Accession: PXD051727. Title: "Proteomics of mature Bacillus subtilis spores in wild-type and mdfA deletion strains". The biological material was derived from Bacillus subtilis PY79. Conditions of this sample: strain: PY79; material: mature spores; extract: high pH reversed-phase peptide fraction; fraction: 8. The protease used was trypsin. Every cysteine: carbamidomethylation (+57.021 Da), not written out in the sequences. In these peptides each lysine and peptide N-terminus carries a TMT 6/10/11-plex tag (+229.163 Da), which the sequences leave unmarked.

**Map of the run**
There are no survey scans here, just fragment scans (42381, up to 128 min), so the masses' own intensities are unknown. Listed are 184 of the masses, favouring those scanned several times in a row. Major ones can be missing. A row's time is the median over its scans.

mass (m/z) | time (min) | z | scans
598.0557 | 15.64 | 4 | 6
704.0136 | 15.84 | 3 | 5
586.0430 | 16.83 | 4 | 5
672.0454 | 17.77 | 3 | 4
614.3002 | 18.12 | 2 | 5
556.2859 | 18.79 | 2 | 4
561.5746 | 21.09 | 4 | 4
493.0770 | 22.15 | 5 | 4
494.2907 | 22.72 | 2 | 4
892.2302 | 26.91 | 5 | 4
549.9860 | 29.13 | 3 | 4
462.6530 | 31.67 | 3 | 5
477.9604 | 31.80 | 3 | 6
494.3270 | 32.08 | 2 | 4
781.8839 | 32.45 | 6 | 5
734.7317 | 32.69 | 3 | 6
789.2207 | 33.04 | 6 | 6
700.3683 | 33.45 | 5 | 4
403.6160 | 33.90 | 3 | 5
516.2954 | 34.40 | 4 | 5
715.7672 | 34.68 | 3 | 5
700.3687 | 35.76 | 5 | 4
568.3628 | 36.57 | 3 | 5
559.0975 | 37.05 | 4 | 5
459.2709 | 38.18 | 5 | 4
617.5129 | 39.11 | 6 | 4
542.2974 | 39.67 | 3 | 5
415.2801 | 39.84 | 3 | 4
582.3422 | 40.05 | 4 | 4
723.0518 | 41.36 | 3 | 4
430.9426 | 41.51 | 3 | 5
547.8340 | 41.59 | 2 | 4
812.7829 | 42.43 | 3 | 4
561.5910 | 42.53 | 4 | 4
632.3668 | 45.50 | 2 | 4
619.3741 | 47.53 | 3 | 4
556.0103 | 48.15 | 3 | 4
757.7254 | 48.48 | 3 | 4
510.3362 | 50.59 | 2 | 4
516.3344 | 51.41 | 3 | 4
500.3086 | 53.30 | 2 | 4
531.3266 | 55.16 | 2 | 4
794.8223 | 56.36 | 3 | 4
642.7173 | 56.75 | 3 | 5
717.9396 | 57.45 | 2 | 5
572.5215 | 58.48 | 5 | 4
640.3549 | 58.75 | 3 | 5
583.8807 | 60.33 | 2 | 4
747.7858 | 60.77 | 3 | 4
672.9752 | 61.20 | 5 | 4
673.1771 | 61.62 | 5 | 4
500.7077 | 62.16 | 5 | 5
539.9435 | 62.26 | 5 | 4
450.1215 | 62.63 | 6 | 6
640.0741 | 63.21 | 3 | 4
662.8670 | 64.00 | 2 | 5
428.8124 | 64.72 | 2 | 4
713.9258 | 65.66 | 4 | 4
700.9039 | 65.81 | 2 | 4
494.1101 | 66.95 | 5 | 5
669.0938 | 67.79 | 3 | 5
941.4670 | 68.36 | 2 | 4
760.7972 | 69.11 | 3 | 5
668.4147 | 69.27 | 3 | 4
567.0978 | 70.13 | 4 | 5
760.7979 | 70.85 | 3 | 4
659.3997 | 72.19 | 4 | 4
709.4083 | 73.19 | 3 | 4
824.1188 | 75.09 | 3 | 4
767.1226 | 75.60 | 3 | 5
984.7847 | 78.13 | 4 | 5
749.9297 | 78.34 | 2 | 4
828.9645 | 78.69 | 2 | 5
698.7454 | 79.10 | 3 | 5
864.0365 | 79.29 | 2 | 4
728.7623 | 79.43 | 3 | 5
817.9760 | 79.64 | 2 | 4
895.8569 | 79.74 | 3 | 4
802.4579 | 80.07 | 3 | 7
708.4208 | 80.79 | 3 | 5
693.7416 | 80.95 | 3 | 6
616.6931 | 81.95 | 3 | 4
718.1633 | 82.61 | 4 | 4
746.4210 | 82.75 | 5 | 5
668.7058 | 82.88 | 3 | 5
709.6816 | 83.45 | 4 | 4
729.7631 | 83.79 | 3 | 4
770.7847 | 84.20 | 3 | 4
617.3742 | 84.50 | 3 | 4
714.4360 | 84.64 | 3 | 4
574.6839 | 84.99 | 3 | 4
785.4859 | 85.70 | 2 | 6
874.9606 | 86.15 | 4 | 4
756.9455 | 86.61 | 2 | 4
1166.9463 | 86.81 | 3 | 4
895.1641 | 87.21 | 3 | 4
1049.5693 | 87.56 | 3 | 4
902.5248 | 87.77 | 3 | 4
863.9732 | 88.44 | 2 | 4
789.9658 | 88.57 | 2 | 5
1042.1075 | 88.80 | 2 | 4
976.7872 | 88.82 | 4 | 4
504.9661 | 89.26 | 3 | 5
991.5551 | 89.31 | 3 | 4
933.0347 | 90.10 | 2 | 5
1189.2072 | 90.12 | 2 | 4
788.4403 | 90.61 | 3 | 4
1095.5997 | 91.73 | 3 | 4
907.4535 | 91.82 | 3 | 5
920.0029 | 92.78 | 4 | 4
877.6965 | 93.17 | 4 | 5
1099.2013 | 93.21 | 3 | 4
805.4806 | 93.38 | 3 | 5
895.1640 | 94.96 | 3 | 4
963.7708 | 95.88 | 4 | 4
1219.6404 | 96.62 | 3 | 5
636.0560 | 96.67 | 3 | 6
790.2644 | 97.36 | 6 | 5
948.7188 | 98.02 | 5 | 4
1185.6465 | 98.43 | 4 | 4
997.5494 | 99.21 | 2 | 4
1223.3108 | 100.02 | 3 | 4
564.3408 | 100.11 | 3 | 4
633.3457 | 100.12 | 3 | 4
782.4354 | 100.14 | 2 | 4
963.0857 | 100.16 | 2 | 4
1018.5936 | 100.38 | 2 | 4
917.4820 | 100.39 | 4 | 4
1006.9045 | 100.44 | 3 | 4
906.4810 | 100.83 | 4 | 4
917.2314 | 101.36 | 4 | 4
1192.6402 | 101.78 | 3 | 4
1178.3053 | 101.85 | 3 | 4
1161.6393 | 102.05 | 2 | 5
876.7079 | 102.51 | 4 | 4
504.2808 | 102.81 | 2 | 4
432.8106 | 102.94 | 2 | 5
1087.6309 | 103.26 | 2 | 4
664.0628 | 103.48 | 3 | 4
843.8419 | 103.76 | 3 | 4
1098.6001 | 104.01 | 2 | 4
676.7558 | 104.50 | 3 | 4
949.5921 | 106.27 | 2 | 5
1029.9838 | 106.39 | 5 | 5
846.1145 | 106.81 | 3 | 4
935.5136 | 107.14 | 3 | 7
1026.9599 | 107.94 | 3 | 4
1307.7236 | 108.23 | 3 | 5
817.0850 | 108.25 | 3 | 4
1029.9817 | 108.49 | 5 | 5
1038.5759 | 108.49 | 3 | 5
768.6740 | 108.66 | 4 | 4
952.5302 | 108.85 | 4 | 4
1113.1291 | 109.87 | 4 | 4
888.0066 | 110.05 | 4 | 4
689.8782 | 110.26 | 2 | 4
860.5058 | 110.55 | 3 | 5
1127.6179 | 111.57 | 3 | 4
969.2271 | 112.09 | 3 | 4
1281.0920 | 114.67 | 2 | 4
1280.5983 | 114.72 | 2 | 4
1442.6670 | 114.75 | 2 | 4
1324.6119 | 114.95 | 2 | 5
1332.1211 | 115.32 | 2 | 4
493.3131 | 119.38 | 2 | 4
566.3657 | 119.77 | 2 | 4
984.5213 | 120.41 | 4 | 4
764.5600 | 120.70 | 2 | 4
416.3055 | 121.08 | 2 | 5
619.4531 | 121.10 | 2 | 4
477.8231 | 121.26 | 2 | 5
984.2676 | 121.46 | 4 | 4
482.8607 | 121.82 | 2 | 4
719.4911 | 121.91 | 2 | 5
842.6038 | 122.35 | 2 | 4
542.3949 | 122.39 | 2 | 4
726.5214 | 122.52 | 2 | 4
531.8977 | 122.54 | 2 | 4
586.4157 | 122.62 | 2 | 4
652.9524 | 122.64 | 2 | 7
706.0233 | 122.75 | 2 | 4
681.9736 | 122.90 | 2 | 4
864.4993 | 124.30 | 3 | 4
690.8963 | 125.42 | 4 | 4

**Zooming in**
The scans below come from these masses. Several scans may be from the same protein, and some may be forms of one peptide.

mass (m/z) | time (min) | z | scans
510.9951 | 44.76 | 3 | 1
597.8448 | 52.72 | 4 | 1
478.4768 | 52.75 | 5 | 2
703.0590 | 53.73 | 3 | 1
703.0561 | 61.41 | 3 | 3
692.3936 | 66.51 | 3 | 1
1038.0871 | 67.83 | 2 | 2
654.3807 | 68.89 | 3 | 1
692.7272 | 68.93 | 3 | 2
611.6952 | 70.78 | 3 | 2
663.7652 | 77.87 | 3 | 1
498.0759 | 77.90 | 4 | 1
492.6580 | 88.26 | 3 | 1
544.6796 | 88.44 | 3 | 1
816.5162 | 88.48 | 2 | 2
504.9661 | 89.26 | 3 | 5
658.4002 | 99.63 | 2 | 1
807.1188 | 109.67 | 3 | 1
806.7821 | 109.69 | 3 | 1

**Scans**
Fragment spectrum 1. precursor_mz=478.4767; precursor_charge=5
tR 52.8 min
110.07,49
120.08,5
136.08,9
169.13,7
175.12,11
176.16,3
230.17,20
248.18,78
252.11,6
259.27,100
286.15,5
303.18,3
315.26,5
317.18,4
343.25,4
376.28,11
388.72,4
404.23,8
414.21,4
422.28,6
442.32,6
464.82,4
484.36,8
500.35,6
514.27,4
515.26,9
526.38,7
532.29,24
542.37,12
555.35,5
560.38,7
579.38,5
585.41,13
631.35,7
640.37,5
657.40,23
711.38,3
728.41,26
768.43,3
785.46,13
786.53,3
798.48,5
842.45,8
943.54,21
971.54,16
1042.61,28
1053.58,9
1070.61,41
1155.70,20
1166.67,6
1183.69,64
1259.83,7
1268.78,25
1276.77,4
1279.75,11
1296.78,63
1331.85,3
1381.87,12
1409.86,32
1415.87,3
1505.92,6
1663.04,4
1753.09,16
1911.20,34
Candidates, best first:
* R[Deamidated]RNQWVIIIHNPVQTQR: 70%
* RR[Deamidated]NQWVIIIHNPVQTQR: 25%
* RRN[Deamidated]QWVIIIHNPVQTQR: 5%
From: Uncharacterized protein YjdH (yjdH, O31649)
Fragment annotation (best match): 1183.69 b7, 1296.78 b8, 110.07 Imm-H, 1070.61 b6, 1409.86 b9, 1042.61 a6, 728.41 y6, 1268.78 a8, 532.29 y4, 657.40 b3, 943.54 a5, 230.17 intact tag, 1155.70 a7, 971.54 b5, 785.46 b4, 1381.87 a9, 1279.75 b8-NH3, 175.12 y1, 515.26 y4-NH3, 1053.58 b6-NH3, 842.45 y7, 404.23 y3, 631.35 y5, 252.11 int(HN), 1166.67 b7-NH3, 640.37 b3-NH3, 286.15 y2-NH3, 414.21 int(QWV), 514.27 y4-H2O, 711.38 y6-NH3, 768.43 b4-NH3, 303.18 y2

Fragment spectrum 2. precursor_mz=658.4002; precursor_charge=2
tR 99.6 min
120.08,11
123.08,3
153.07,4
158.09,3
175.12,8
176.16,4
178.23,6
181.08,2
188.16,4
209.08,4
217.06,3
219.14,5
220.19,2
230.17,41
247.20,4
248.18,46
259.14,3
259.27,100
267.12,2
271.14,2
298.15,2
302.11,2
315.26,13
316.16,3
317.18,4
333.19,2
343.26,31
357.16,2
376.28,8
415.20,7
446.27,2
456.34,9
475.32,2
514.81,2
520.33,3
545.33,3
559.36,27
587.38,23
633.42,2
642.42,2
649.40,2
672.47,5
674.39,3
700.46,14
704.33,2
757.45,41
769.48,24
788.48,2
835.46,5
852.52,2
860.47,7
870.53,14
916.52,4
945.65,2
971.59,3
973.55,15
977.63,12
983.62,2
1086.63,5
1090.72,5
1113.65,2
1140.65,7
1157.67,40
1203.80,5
Candidates, best first:
* LIWDLIGTR: 99%
From: Uncharacterized protein YwfO (ywfO, P39651)
Fragment annotation: 230.17 intact tag, 757.45 b4, 343.26 b1, 559.36 y5, 973.55 y8, 870.53 b5, 315.26 a1, 456.34 b2, 175.12 y1, 860.47 y7, 415.20 int(IWD), 316.16 y3-NH3, 674.39 y6, 158.09 y1-NH3, 259.14 y2-NH3, 333.19 y3, 983.62 b6, 852.52 b5-H2O, 642.42 b3, 446.27 y4, 649.40 parent-H2O^2

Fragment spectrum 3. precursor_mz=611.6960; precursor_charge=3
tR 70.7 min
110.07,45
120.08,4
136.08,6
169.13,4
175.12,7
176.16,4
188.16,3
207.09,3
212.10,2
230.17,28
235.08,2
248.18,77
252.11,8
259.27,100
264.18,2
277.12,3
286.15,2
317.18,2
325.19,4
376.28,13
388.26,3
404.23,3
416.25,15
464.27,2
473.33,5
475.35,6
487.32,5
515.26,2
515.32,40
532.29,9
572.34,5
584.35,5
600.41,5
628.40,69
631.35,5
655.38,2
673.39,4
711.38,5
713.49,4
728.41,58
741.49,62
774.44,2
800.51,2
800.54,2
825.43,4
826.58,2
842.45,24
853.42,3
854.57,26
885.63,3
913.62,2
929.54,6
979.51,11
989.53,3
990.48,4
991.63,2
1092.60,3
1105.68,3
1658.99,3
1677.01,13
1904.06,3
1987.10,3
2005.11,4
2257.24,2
Candidates, best first:
* WVIIIHNPVQTQR: 99%
From: Uncharacterized protein YjdH (yjdH, O31649)
Fragment annotation: 628.40 b3, 741.49 b4, 728.41 y6, 110.07 Imm-H, 515.32 b2, 230.17 intact tag, 854.57 b5, 842.45 y7, 416.25 b1, 979.51 y8, 532.29 y4, 252.11 int(HN), 175.12 y1, 487.32 a2, 711.38 y6-NH3, 631.35 y5, 600.41 a3, 713.49 a4, 825.43 y7-NH3, 325.19 int(PVQ), 1092.60 y9, 388.26 a1, 404.23 y3, 1105.68 b7, 515.26 y4-NH3, 212.10 int(NP), 826.58 a5, 991.63 b6, 286.15 y2-NH3

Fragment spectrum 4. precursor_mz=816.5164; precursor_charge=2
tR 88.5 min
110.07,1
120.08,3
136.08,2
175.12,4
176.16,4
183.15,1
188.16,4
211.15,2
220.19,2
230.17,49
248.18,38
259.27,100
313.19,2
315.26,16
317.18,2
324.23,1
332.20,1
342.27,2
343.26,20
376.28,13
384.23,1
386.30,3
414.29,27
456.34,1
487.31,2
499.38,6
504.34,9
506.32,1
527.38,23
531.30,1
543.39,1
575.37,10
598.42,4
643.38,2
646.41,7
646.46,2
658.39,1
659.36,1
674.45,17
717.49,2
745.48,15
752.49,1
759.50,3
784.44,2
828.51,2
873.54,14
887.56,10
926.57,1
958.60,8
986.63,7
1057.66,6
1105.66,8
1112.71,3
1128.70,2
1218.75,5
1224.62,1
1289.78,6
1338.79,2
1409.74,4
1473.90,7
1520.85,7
Candidates, best first:
* IALFAAGLAAQK: 99%
From: Probable acyl-CoA dehydrogenase (fadE, O32176)
Fragment annotation: 230.17 intact tag, 414.29 b2, 527.38 b3, 343.26 b1, 674.45 b4, 315.26 a1, 745.48 b5, 873.54 b7, 376.28 y1, 887.56 y7, 575.37 y3, 504.34 y2, 958.60 y8, 1105.66 y9, 986.63 b8, 646.41 y4, 1289.78 y11, 1057.66 b9, 499.38 a3, 1218.75 y10, 386.30 a2, 759.50 y5, 120.08 Imm-F, 646.46 a4, 717.49 a5, 1128.70 b10, 487.31 y2-NH3, 313.19 int(AAGL), 332.20 int(ALF), 384.23 int(LAAQ)

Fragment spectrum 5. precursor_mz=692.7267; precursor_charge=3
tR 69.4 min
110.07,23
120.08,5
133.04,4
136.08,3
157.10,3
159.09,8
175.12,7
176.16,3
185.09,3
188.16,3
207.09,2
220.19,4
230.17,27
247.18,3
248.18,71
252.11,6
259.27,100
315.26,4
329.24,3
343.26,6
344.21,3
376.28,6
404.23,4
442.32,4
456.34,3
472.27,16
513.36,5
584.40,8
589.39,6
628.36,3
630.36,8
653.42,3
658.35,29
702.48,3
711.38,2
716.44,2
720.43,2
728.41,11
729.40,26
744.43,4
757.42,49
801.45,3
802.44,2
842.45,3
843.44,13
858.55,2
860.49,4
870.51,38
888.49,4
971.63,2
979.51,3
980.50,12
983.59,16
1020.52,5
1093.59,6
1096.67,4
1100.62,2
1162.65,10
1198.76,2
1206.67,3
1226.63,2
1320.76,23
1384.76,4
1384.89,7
Compared with scan 3, this peptide measures about 243.09 Da heavier. The peaks in common include scan 3's y1, y3 and y6.
Candidates, best first:
* NQWVIIIHN[Deamidated]PVQTQR: 85%
* NQWVIIIHNPVQ[Deamidated]TQR: 10%
From: Uncharacterized protein YjdH (yjdH, O31649)
Fragment annotation (best match): 757.42 b4, 870.51 b5, 658.35 b3, 230.17 intact tag, 110.07 Imm-H, 472.27 b2, 983.59 b6, 843.44 y7, 980.50 y8, 728.41 y6, 159.09 Imm-W, 630.36 a3, 175.12 y1, 1093.59 y9, 404.23 y3, 1096.67 b7, 344.21 b1, 1206.67 y10, 711.38 y6-NH3

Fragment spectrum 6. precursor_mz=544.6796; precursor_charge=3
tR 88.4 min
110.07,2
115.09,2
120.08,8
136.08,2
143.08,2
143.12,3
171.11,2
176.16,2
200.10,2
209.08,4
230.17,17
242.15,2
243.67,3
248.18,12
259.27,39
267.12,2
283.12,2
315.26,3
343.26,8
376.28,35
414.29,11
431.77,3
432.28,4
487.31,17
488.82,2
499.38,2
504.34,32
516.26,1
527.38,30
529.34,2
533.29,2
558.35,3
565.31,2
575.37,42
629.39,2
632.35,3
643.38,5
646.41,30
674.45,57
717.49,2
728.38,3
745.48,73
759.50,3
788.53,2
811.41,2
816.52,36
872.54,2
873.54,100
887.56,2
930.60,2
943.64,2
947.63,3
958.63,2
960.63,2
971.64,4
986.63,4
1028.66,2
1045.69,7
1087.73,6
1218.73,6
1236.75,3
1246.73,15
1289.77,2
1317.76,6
Same neutral mass as scan 4, in a different charge state and at about the same time. Recurring here: that scan's b7, b8, y1, y2, y3, y4, y5 and y7.
Candidates, best first:
* IALFAAGLAAQK: 99%
From: Probable acyl-CoA dehydrogenase (fadE, O32176)
Fragment annotation: 873.54 b7, 745.48 b5, 674.45 b4, 575.37 y3, 816.52 b6, 376.28 y1, 504.34 y2, 527.38 b3, 646.41 y4, 487.31 y2-NH3, 230.17 intact tag, 414.29 b2, 343.26 b1, 120.08 Imm-F, 986.63 b8, 315.26 a1, 558.35 y3-NH3, 759.50 y5, 143.12 int(GL-CO), 200.10 int(AQ), 242.15 int(AGL), 717.49 a5, 499.38 a3, 143.08 int(AA), 629.39 y4-NH3, 115.09 int(AA-CO), 171.11 int(GL), 958.63 a8, 788.53 a6, 887.56 y7

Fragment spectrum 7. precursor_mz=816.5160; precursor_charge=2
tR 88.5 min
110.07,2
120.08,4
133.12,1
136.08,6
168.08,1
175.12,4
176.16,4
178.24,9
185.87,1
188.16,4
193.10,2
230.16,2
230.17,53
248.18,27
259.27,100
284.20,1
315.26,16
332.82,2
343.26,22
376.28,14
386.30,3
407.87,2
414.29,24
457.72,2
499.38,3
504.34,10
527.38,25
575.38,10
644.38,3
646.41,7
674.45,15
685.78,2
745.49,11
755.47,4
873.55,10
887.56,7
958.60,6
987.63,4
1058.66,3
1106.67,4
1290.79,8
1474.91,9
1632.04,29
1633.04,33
The same neutral mass as scan 6, in a different charge state and at about the same time. Shared peaks include scan 6's b4, b5, b7, y1, y2, y3, y4 and y7.
Candidates, best first:
* IALFAAGLAAQK: 99%
From: Probable acyl-CoA dehydrogenase (fadE, O32176)
Fragment annotation: 230.17 intact tag, 1633.04 parent+i, 1632.04 parent, 527.38 b3, 414.29 b2, 343.26 b1, 315.26 a1, 674.45 b4, 376.28 y1, 745.49 b5, 873.55 b7, 504.34 y2, 575.38 y3, 887.56 y7, 646.41 y4, 958.60 y8, 120.08 Imm-F, 499.38 a3, 386.30 a2

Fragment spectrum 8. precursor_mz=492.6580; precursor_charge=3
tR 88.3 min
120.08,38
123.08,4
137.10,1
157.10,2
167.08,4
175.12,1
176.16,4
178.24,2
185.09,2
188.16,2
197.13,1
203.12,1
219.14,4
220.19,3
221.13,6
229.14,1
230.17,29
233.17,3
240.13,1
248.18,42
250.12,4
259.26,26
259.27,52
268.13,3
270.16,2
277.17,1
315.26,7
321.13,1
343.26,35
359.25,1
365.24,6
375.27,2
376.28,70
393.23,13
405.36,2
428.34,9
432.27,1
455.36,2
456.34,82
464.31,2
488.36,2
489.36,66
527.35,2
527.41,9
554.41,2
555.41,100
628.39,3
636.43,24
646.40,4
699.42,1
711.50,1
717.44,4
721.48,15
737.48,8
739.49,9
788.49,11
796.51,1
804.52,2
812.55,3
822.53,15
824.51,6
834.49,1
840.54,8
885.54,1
Candidates, best first:
* LIVPSTFLK: 99%
From: Probable acyl-CoA dehydrogenase (fadE, O32176)
Fragment annotation: 555.41 b3, 456.34 b2, 376.28 y1, 489.36 y2, 120.08 Imm-F, 343.26 b1, 230.17 intact tag, 636.43 y3, 721.48 b5-H2O, 822.53 b6-H2O, 527.41 a3, 739.49 b5, 428.34 a2, 737.48 y4, 840.54 b6, 315.26 a1, 824.51 y5, 167.08 int(PS-H2O), 812.55 a6, 157.10 int(PS-CO), 185.09 int(PS), 359.25 y1-NH3, 711.50 a5, 197.13 int(VP)

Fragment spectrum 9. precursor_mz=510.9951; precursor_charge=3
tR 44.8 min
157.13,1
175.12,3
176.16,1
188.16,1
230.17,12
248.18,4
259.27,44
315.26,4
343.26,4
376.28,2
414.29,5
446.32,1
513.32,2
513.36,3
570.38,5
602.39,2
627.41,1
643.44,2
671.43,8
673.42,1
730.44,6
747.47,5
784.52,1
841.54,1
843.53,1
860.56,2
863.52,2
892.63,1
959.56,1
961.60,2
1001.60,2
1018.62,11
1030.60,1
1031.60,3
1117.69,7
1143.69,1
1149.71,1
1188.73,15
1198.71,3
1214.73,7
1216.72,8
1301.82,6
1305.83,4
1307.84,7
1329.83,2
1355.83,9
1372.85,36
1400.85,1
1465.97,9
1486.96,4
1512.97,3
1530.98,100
Candidates, best first:
* LAVGTIGASKR: 99%
From: Probable acyl-CoA dehydrogenase (fadE, O32176)
Fragment annotation: 1530.98 parent, 1188.73 y10, 230.17 intact tag, 1018.62 y8, 671.43 b5, 1117.69 y9, 730.44 y5-NH3, 747.47 y5, 570.38 b4, 414.29 b2, 315.26 a1, 343.26 b1, 513.36 b3, 175.12 y1, 602.39 y3-NH3, 860.56 y6, 1001.60 y8-NH3, 643.44 a5, 961.60 y7, 841.54 b7, 843.53 y6-NH3, 673.42 y4-NH3, 784.52 b6

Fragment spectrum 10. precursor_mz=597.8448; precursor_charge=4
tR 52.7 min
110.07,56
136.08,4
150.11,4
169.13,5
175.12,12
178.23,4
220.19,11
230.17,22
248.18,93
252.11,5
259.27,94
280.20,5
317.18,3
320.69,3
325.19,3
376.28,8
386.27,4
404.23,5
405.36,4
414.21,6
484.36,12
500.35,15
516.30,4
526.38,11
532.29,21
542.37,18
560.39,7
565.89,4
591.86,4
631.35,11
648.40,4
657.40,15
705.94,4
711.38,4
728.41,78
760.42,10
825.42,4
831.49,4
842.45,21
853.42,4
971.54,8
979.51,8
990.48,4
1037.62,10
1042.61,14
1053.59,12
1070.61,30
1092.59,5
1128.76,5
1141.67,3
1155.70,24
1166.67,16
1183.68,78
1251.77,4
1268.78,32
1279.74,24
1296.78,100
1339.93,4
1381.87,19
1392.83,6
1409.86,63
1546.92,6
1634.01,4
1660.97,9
Compared with scan 5, the neutral mass is about 312.19 Da heavier. The peaks in common include scan 5's y1, y3 and y6.
Candidates, best first:
* R[Deamidated]RNQWVIIIHNPVQTQR: 65%
* RR[Deamidated]NQWVIIIHNPVQTQR: 20%
* RRN[Deamidated]QWVIIIHNPVQTQR: 10%
From: Uncharacterized protein YjdH (yjdH, O31649)
Fragment annotation (best match): 1296.78 b8, 728.41 y6, 1409.86 b9, 110.07 Imm-H, 1268.78 a8, 1070.61 b6, 1279.74 b8-NH3, 230.17 intact tag, 532.29 y4, 842.45 y7, 1381.87 a9, 1166.67 b7-NH3, 657.40 b3, 1042.61 a6, 1053.59 b6-NH3, 175.12 y1, 631.35 y5, 1660.97 b11, 971.54 b5, 979.51 y8, 1392.83 b9-NH3, 1546.92 b10, 414.21 int(QWV), 1092.59 y9, 252.11 int(HN), 404.23 y3, 711.38 y6-NH3, 825.42 y7-NH3, 325.19 int(PVQ), 320.69 b3-NH3^2

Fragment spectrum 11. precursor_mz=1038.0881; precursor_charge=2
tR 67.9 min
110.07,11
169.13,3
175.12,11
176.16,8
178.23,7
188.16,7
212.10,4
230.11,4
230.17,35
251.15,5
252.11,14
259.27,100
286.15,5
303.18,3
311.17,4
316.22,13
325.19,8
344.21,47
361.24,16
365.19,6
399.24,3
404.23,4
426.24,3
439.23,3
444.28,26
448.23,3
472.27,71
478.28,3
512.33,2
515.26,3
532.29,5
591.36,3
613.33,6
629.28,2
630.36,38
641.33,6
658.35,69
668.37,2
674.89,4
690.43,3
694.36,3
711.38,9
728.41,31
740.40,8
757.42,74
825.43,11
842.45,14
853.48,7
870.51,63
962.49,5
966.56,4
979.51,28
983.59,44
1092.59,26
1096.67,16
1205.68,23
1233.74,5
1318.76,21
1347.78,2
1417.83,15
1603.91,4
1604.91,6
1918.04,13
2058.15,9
Compared with scan 5, the neutral mass is about 1.00 Da lighter. The peaks in common include that scan's b3, b4, b5, b6, b7, y1, y3 and y6. Moved by the same mass: that scan's y7 to 842.45, y8 to 979.51, y9 to 1092.59, y10 to 1205.68.
Candidates, best first:
* NQWVIIIHNPVQTQR: 99%
From: Uncharacterized protein YjdH (yjdH, O31649)
Fragment annotation: 757.42 b4, 472.27 b2, 658.35 b3, 870.51 b5, 344.21 b1, 983.59 b6, 630.36 a3, 230.17 intact tag, 728.41 y6, 979.51 y8, 1092.59 y9, 444.28 a2, 1205.68 y10, 1318.76 y11, 1096.67 b7, 1417.83 y12, 842.45 y7, 252.11 int(HN), 316.22 a1, 825.43 y7-NH3, 110.07 Imm-H, 175.12 y1, 711.38 y6-NH3, 325.19 int(PVQ), 740.40 b4-NH3, 853.48 b5-NH3, 365.19 int(IHN), 1604.91 y13+i, 641.33 b3-NH3, 1233.74 b8, 286.15 y2-NH3, 532.29 y4, 962.49 y8-NH3, 251.15 int(IH), 1603.91 y13, 404.23 y3, 966.56 b6-NH3, 311.17 int(NPV), 212.10 int(NP), 230.11 int(QT), 478.28 int(IIHN), 515.26 y4-NH3, 303.18 y2, 439.23 int(NPVQ), 426.24 int(PVQT), 448.23 int(HNPV), 399.24 int(WVI), 512.33 int(WVII), 1347.78 b9

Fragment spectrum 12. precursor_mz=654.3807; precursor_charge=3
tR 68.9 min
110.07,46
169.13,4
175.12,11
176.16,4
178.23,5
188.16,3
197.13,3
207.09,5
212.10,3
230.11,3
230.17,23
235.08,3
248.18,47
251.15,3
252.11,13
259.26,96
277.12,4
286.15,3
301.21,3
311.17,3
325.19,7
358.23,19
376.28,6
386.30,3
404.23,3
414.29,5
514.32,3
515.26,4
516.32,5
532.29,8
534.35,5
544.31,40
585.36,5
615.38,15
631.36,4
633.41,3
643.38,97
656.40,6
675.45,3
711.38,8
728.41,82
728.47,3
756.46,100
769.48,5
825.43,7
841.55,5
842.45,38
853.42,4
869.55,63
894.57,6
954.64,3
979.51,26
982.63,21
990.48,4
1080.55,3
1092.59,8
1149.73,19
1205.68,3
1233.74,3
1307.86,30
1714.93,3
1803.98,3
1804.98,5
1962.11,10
Compared with scan 11, this peptide measures about 114.04 Da lighter. Shared peaks include scan 11's y1, y3, y4, y6, y7, y8, y9 and y10. Moved by the same mass: scan 11's b2 to 358.23 (b1 here), b3 to 544.31 (b2 here), b4 to 643.38 (b3 here), b5 to 756.46 (b4 here), b6 to 869.55 (b5 here).
Candidates, best first:
* QWVIIIHNPVQTQR: 99%
From: Uncharacterized protein YjdH (yjdH, O31649)
Fragment annotation: 756.46 b4, 643.38 b3, 728.41 y6, 869.55 b5, 110.07 Imm-H, 544.31 b2, 842.45 y7, 979.51 y8, 230.17 intact tag, 982.63 b6, 358.23 b1, 615.38 a3, 252.11 int(HN), 175.12 y1, 532.29 y4, 711.38 y6-NH3, 1092.59 y9, 825.43 y7-NH3, 325.19 int(PVQ), 516.32 a2, 841.55 a5, 169.13 int(PV-CO), 631.36 y5, 515.26 y4-NH3, 1205.68 y10, 404.23 y3, 311.17 int(NPV), 728.47 a4, 286.15 y2-NH3, 212.10 int(NP), 230.11 int(QT), 197.13 int(PV), 1233.74 b8, 251.15 int(IH), 954.64 a6

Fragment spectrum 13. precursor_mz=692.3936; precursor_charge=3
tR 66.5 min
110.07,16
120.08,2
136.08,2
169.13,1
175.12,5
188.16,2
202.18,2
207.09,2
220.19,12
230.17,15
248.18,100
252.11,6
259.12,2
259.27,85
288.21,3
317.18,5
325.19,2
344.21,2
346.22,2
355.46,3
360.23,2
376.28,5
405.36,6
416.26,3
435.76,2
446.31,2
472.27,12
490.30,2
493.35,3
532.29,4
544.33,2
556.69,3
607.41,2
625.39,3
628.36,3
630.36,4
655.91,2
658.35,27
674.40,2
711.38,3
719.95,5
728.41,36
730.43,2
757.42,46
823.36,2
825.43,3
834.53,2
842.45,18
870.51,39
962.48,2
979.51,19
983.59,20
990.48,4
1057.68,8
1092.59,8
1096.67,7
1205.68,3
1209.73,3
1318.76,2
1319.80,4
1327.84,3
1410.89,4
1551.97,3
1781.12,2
The same neutral mass as scan 11, at another charge. The peaks in common include scan 11's y1, y4, y6, y7, y8, y9, y10 and y11.
Candidates, best first:
* NQWVIIIHNPVQTQR: 99%
From: Uncharacterized protein YjdH (yjdH, O31649)
Fragment annotation: 757.42 b4, 870.51 b5, 728.41 y6, 658.35 b3, 983.59 b6, 979.51 y8, 842.45 y7, 110.07 Imm-H, 230.17 intact tag, 472.27 b2, 1092.59 y9, 1096.67 b7, 252.11 int(HN), 175.12 y1, 630.36 a3, 532.29 y4, 825.43 y7-NH3, 1205.68 y10, 711.38 y6-NH3, 344.21 b1, 325.19 int(PVQ), 1318.76 y11, 962.48 y8-NH3

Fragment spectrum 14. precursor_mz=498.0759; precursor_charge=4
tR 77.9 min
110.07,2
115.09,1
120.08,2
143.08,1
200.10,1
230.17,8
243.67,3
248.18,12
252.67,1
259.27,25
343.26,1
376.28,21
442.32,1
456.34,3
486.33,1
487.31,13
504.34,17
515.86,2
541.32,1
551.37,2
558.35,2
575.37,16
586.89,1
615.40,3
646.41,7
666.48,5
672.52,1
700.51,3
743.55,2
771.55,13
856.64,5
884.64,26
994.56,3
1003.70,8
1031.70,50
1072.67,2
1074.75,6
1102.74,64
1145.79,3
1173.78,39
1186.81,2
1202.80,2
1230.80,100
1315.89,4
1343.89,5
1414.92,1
Relative to scan 4, the neutral mass is about 357.26 Da heavier. The peaks in common include scan 4's y1, y2, y3 and y4. Shifted by that mass: scan 4's b1 to 700.51 (b2 here), b2 to 771.55 (b3 here), b3 to 884.64 (b4 here), b4 to 1031.70 (b5 here), b5 to 1102.74 (b6 here).
Candidates, best first:
* KIALFAAGLAAQK: 98%
From: Probable acyl-CoA dehydrogenase (fadE, O32176)
Fragment annotation: 1230.80 b8, 1102.74 b6, 1031.70 b5, 1173.78 b7, 884.64 b4, 376.28 y1, 504.34 y2, 575.37 y3, 487.31 y2-NH3, 771.55 b3, 1003.70 a5, 230.17 intact tag, 646.41 y4, 1074.75 a6, 1343.89 b9, 856.64 a4, 1315.89 a9, 1145.79 a7, 700.51 b2, 120.08 Imm-F, 558.35 y3-NH3, 743.55 a3, 115.09 int(AA-CO), 486.33 y2-H2O, 1414.92 b10, 252.67 y2^2, 200.10 int(AQ), 143.08 int(AA), 672.52 a2

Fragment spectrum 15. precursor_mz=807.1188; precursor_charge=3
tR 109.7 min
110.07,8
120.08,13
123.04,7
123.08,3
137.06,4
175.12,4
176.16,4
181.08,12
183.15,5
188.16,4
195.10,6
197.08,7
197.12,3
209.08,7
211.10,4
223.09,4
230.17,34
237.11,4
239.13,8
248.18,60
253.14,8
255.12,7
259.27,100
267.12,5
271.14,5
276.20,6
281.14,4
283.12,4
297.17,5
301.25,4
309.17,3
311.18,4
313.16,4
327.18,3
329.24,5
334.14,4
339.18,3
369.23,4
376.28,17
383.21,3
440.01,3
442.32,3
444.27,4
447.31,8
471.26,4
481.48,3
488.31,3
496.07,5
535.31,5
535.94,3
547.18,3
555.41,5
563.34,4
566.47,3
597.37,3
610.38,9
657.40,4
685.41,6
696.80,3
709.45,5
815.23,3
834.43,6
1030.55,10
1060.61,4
Candidates, best first:
* QWITNSAFADVFVVYAK as its M+2 isotope: 65%
* something else: 35%
From: Probable acyl-CoA dehydrogenase (fadE, O32176), if the peptide is right
Fragment annotation: 230.17 intact tag, 376.28 y1, 120.08 Imm-F, 1030.55 b7, 610.38 y3, 447.31 y2, 709.45 y4, 657.40 b3

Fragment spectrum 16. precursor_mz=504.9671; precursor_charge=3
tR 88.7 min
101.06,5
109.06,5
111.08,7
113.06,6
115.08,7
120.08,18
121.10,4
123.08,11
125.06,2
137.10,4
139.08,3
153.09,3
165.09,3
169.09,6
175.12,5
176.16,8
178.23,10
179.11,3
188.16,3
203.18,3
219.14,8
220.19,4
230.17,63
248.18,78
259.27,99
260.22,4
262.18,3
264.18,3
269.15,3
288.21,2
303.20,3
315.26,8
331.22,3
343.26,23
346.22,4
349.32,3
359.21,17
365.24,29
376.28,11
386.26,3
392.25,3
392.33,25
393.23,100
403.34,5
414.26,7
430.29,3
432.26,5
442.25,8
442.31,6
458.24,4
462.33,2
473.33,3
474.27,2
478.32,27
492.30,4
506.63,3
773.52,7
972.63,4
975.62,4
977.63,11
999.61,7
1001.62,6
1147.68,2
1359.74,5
Candidates, best first: no confident match

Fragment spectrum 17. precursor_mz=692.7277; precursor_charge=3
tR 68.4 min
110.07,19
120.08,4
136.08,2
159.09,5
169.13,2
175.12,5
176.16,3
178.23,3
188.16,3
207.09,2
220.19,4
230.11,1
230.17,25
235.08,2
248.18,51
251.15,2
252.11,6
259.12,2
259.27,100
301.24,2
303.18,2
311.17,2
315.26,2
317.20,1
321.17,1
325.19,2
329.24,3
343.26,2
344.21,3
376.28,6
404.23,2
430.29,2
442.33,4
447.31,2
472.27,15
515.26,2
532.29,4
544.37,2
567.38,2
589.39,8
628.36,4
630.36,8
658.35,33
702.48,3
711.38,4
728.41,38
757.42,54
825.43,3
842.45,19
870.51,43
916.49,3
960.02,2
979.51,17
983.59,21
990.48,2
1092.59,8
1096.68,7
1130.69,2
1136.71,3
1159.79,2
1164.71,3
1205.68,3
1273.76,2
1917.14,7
Candidates, best first:
* NQWVIIIHNPVQTQR as its M+1 isotope: 99%
From: Uncharacterized protein YjdH (yjdH, O31649)
Fragment annotation: 757.42 b4, 870.51 b5, 728.41 y6, 658.35 b3, 230.17 intact tag, 983.59 b6, 110.07 Imm-H, 842.45 y7, 979.51 y8, 472.27 b2, 630.36 a3, 1092.59 y9, 1096.68 b7, 252.11 int(HN), 175.12 y1, 159.09 Imm-W, 532.29 y4, 711.38 y6-NH3, 825.43 y7-NH3, 1205.68 y10, 344.21 b1, 325.19 int(PVQ), 251.15 int(IH), 303.18 y2, 404.23 y3, 515.26 y4-NH3, 311.17 int(NPV), 230.11 int(QT)

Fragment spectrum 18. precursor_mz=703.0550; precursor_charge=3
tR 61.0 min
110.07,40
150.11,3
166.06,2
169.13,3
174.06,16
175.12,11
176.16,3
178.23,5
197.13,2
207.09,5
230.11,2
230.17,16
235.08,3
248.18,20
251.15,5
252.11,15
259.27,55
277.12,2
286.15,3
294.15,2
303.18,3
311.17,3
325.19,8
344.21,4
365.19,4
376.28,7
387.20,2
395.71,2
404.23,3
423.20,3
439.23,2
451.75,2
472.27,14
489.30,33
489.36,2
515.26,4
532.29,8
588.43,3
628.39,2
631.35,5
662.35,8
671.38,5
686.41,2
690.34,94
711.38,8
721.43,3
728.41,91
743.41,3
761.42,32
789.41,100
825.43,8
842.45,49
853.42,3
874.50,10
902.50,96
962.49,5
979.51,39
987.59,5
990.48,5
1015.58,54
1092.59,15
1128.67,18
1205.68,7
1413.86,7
Relative to scan 11, the neutral mass is about 31.98 Da heavier. The peaks in common include that scan's y2, y3, y4, y6, y7, y8, y9 and y10. Shifted by that mass: scan 11's b3 to 690.34, b4 to 789.41, b5 to 902.50, b6 to 1015.58, b7 to 1128.67.
Candidates, best first:
* NQW[Dioxidation]VIIIHNPVQTQR: 90%
From: Uncharacterized protein YjdH (yjdH, O31649)
Fragment annotation: 789.41 b4, 902.50 b5, 690.34 b3, 728.41 y6, 1015.58 b6, 842.45 y7, 110.07 Imm-H, 979.51 y8, 761.42 a4, 1128.67 b7, 230.17 intact tag, 252.11 int(HN), 1092.59 y9, 472.27 b2, 175.12 y1, 874.50 a5, 662.35 a3, 825.43 y7-NH3, 325.19 int(PVQ), 711.38 y6-NH3, 532.29 y4, 1205.68 y10, 987.59 a6, 251.15 int(IH), 631.35 y5, 962.49 y8-NH3, 515.26 y4-NH3, 344.21 b1, 365.19 int(IHN), 286.15 y2-NH3, 169.13 int(PV-CO), 311.17 int(NPV), 404.23 y3, 303.18 y2, 387.20 y3-NH3, 230.11 int(QT), 197.13 int(PV), 439.23 int(NPVQ)

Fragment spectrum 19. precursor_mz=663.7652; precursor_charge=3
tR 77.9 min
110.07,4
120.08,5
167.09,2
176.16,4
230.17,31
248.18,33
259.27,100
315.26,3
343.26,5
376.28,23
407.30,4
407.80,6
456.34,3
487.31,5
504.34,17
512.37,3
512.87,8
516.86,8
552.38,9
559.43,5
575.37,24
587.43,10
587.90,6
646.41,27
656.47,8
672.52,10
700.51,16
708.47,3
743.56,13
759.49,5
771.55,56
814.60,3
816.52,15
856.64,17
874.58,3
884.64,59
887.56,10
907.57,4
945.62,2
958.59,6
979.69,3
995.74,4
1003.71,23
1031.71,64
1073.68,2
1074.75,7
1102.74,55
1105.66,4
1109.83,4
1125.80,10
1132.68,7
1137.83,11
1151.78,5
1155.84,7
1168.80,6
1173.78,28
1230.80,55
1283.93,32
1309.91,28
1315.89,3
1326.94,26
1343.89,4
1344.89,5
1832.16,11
Same neutral mass as scan 14, in a different charge state and at about the same time. Shared peaks include that scan's b6, b7, b8, b9, y1, y2, y3 and y4.
Candidates, best first:
* KIALFAAGLAAQK: 99%
From: Probable acyl-CoA dehydrogenase (fadE, O32176)
Fragment annotation: 1031.71 b5, 884.64 b4, 771.55 b3, 1102.74 b6, 1230.80 b8, 230.17 intact tag, 1173.78 b7, 646.41 y4, 575.37 y3, 1003.71 a5, 376.28 y1, 504.34 y2, 856.64 a4, 700.51 b2, 816.52 y6, 743.56 a3, 887.56 y7, 587.43 b1, 672.52 a2, 1074.75 a6, 958.59 y8, 1344.89 b9+i, 759.49 y5, 487.31 y2-NH3, 559.43 a1, 120.08 Imm-F, 1105.66 y9, 1343.89 b9, 1315.89 a9

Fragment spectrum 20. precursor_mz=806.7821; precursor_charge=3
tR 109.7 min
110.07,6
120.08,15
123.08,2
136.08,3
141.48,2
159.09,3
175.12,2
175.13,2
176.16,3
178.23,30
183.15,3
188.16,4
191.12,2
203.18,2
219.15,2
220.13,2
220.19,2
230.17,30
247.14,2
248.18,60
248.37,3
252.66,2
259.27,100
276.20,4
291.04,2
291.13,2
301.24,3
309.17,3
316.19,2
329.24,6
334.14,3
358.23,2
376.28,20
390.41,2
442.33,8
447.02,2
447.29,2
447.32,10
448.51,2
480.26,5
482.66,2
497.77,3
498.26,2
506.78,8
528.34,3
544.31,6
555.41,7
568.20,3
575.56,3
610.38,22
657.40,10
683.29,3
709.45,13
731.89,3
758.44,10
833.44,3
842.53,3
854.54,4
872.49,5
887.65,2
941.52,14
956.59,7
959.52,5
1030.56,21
Candidates, best first:
* QWITNSAFADVFVVYAK as its M+1 isotope: 99%
From: Probable acyl-CoA dehydrogenase (fadE, O32176)
Fragment annotation: 230.17 intact tag, 610.38 y3, 1030.56 b7, 376.28 y1, 120.08 Imm-F, 941.52 b6-H2O, 709.45 y4, 758.44 b4, 657.40 b3, 447.32 y2, 544.31 b2, 872.49 b5, 959.52 b6, 136.08 Imm-Y, 159.09 Imm-W, 334.14 int(FAD), 358.23 b1

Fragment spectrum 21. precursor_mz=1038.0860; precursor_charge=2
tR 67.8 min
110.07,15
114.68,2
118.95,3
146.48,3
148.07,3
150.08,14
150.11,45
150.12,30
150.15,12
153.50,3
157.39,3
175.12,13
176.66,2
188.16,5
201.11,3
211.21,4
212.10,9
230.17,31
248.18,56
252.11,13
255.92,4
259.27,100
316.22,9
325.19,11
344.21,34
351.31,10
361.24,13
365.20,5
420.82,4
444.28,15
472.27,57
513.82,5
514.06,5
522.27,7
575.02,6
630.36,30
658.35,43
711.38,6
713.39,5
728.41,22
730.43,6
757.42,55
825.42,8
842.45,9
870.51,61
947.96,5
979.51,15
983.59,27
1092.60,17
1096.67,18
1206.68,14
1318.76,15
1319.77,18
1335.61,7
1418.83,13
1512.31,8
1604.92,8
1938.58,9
Same neutral mass as scan 13, at another charge. The peaks in common include scan 13's b6, b7, y1, y6, y7, y8, y9 and y11.
Candidates, best first:
* NQWVIIIHNPVQTQR: 99%
From: Uncharacterized protein YjdH (yjdH, O31649)
Fragment annotation: 870.51 b5, 472.27 b2, 757.42 b4, 658.35 b3, 344.21 b1, 230.17 intact tag, 630.36 a3, 983.59 b6, 728.41 y6, 1096.67 b7, 1319.77 y11+i, 1092.60 y9, 444.28 a2, 1318.76 y11, 110.07 Imm-H, 979.51 y8, 175.12 y1, 252.11 int(HN), 325.19 int(PVQ), 316.22 a1, 842.45 y7, 212.10 int(NP), 825.42 y7-NH3, 711.38 y6-NH3, 365.20 int(IHN)

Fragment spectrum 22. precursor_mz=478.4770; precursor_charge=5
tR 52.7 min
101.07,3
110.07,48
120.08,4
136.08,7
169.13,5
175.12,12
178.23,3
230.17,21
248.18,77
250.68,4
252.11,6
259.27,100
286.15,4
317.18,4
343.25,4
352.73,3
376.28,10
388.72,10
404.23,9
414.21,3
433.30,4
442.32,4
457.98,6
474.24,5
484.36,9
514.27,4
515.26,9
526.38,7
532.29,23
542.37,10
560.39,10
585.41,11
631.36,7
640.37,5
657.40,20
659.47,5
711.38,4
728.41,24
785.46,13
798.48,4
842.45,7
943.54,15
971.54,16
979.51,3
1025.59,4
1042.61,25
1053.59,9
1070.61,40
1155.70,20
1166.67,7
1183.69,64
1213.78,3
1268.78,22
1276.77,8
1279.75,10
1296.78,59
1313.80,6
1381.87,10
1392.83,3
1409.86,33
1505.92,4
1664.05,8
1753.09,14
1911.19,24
Compared with scan 5, this peptide measures about 312.19 Da heavier. Shared peaks include scan 5's y1, y3 and y6.
Candidates, best first:
* R[Deamidated]RNQWVIIIHNPVQTQR: 75%
* RRN[Deamidated]QWVIIIHNPVQTQR: 10%
* RR[Deamidated]NQWVIIIHNPVQTQR: 10%
From: Uncharacterized protein YjdH (yjdH, O31649)
Fragment annotation (best match): 1183.69 b7, 1296.78 b8, 110.07 Imm-H, 1070.61 b6, 1409.86 b9, 1042.61 a6, 728.41 y6, 532.29 y4, 1268.78 a8, 230.17 intact tag, 1155.70 a7, 657.40 b3, 971.54 b5, 943.54 a5, 785.46 b4, 175.12 y1, 1279.75 b8-NH3, 1381.87 a9, 1053.59 b6-NH3, 404.23 y3, 515.26 y4-NH3, 1166.67 b7-NH3, 631.36 y5, 842.45 y7, 252.11 int(HN), 640.37 b3-NH3, 514.27 y4-H2O, 711.38 y6-NH3, 286.15 y2-NH3, 979.51 y8, 1392.83 b9-NH3, 414.21 int(QWV), 101.07 Imm-Q

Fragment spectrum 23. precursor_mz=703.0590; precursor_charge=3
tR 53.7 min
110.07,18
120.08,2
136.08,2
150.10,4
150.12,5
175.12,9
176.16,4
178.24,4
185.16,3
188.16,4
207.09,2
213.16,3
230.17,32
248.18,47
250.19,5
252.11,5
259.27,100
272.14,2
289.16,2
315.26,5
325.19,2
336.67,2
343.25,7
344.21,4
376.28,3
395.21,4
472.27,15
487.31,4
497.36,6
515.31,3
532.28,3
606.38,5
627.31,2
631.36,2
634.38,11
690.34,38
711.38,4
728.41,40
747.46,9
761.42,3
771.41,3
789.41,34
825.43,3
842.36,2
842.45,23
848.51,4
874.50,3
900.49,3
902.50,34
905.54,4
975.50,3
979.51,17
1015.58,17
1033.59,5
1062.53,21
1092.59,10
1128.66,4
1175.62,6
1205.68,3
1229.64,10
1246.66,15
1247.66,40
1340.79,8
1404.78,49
The same precursor as scan 18, but 7 min earlier. Recurring here: that scan's y1, y4, y5, y6, y7, y8, y9 and y10.
Candidates, best first:
* NQW[Dioxidation]VIIIHNPVQTQR: 90%
From: Uncharacterized protein YjdH (yjdH, O31649)
Fragment annotation: 728.41 y6, 690.34 b3, 902.50 b5, 789.41 b4, 230.17 intact tag, 842.45 y7, 110.07 Imm-H, 1015.58 b6, 979.51 y8, 472.27 b2, 1092.59 y9, 175.12 y1, 344.21 b1, 711.38 y6-NH3, 1128.66 b7, 532.28 y4, 825.43 y7-NH3, 1205.68 y10, 771.41 b4-H2O, 761.42 a4, 874.50 a5, 325.19 int(PVQ), 631.36 y5

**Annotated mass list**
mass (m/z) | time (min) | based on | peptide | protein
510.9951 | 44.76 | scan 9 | LAVGTIGASKR | fadE
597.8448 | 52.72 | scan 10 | R[Deamidated]RNQWVIIIHNPVQTQR (site uncertain) | yjdH
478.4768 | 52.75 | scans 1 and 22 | R[Deamidated]RNQWVIIIHNPVQTQR (site uncertain) | yjdH
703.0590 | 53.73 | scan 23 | NQW[Dioxidation]VIIIHNPVQTQR | yjdH
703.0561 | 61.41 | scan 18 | NQW[Dioxidation]VIIIHNPVQTQR | yjdH
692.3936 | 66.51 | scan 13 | NQWVIIIHNPVQTQR | yjdH
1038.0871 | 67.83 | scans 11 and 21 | NQWVIIIHNPVQTQR | yjdH
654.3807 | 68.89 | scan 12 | QWVIIIHNPVQTQR | yjdH
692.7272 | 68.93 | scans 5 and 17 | NQWVIIIHNPVQTQR as its M+1 isotope | yjdH
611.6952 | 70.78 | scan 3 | WVIIIHNPVQTQR | yjdH
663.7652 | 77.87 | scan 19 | KIALFAAGLAAQK | fadE
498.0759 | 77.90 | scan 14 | KIALFAAGLAAQK | fadE
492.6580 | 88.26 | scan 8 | LIVPSTFLK | fadE
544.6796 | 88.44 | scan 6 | IALFAAGLAAQK | fadE
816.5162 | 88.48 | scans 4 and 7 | IALFAAGLAAQK | fadE
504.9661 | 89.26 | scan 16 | unassigned | -
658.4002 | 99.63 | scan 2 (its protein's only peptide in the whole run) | LIWDLIGTR | ywfO (rests on one peptide)
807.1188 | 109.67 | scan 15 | QWITNSAFADVFVVYAK as its M+2 isotope (uncertain) | fadE, if the peptide is right
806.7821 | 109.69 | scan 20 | QWITNSAFADVFVVYAK as its M+1 isotope | fadE

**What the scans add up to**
- Scans 1, 3, 5, 10, 11, 12, 13, 17, 18, 21, 22 and 23: 4 peptides of Uncharacterized protein YjdH (yjdH, O31649). These scans cover residues 105-121 of its 131 residues.
- Scans 4, 6, 7, 8, 9, 14, 19 and 20: 5 peptides of Probable acyl-CoA dehydrogenase (fadE, O32176). These scans cover residues 182-198, 269-279, 413-421 and 466-478 of its 594 residues. Scan 15 may belong here too.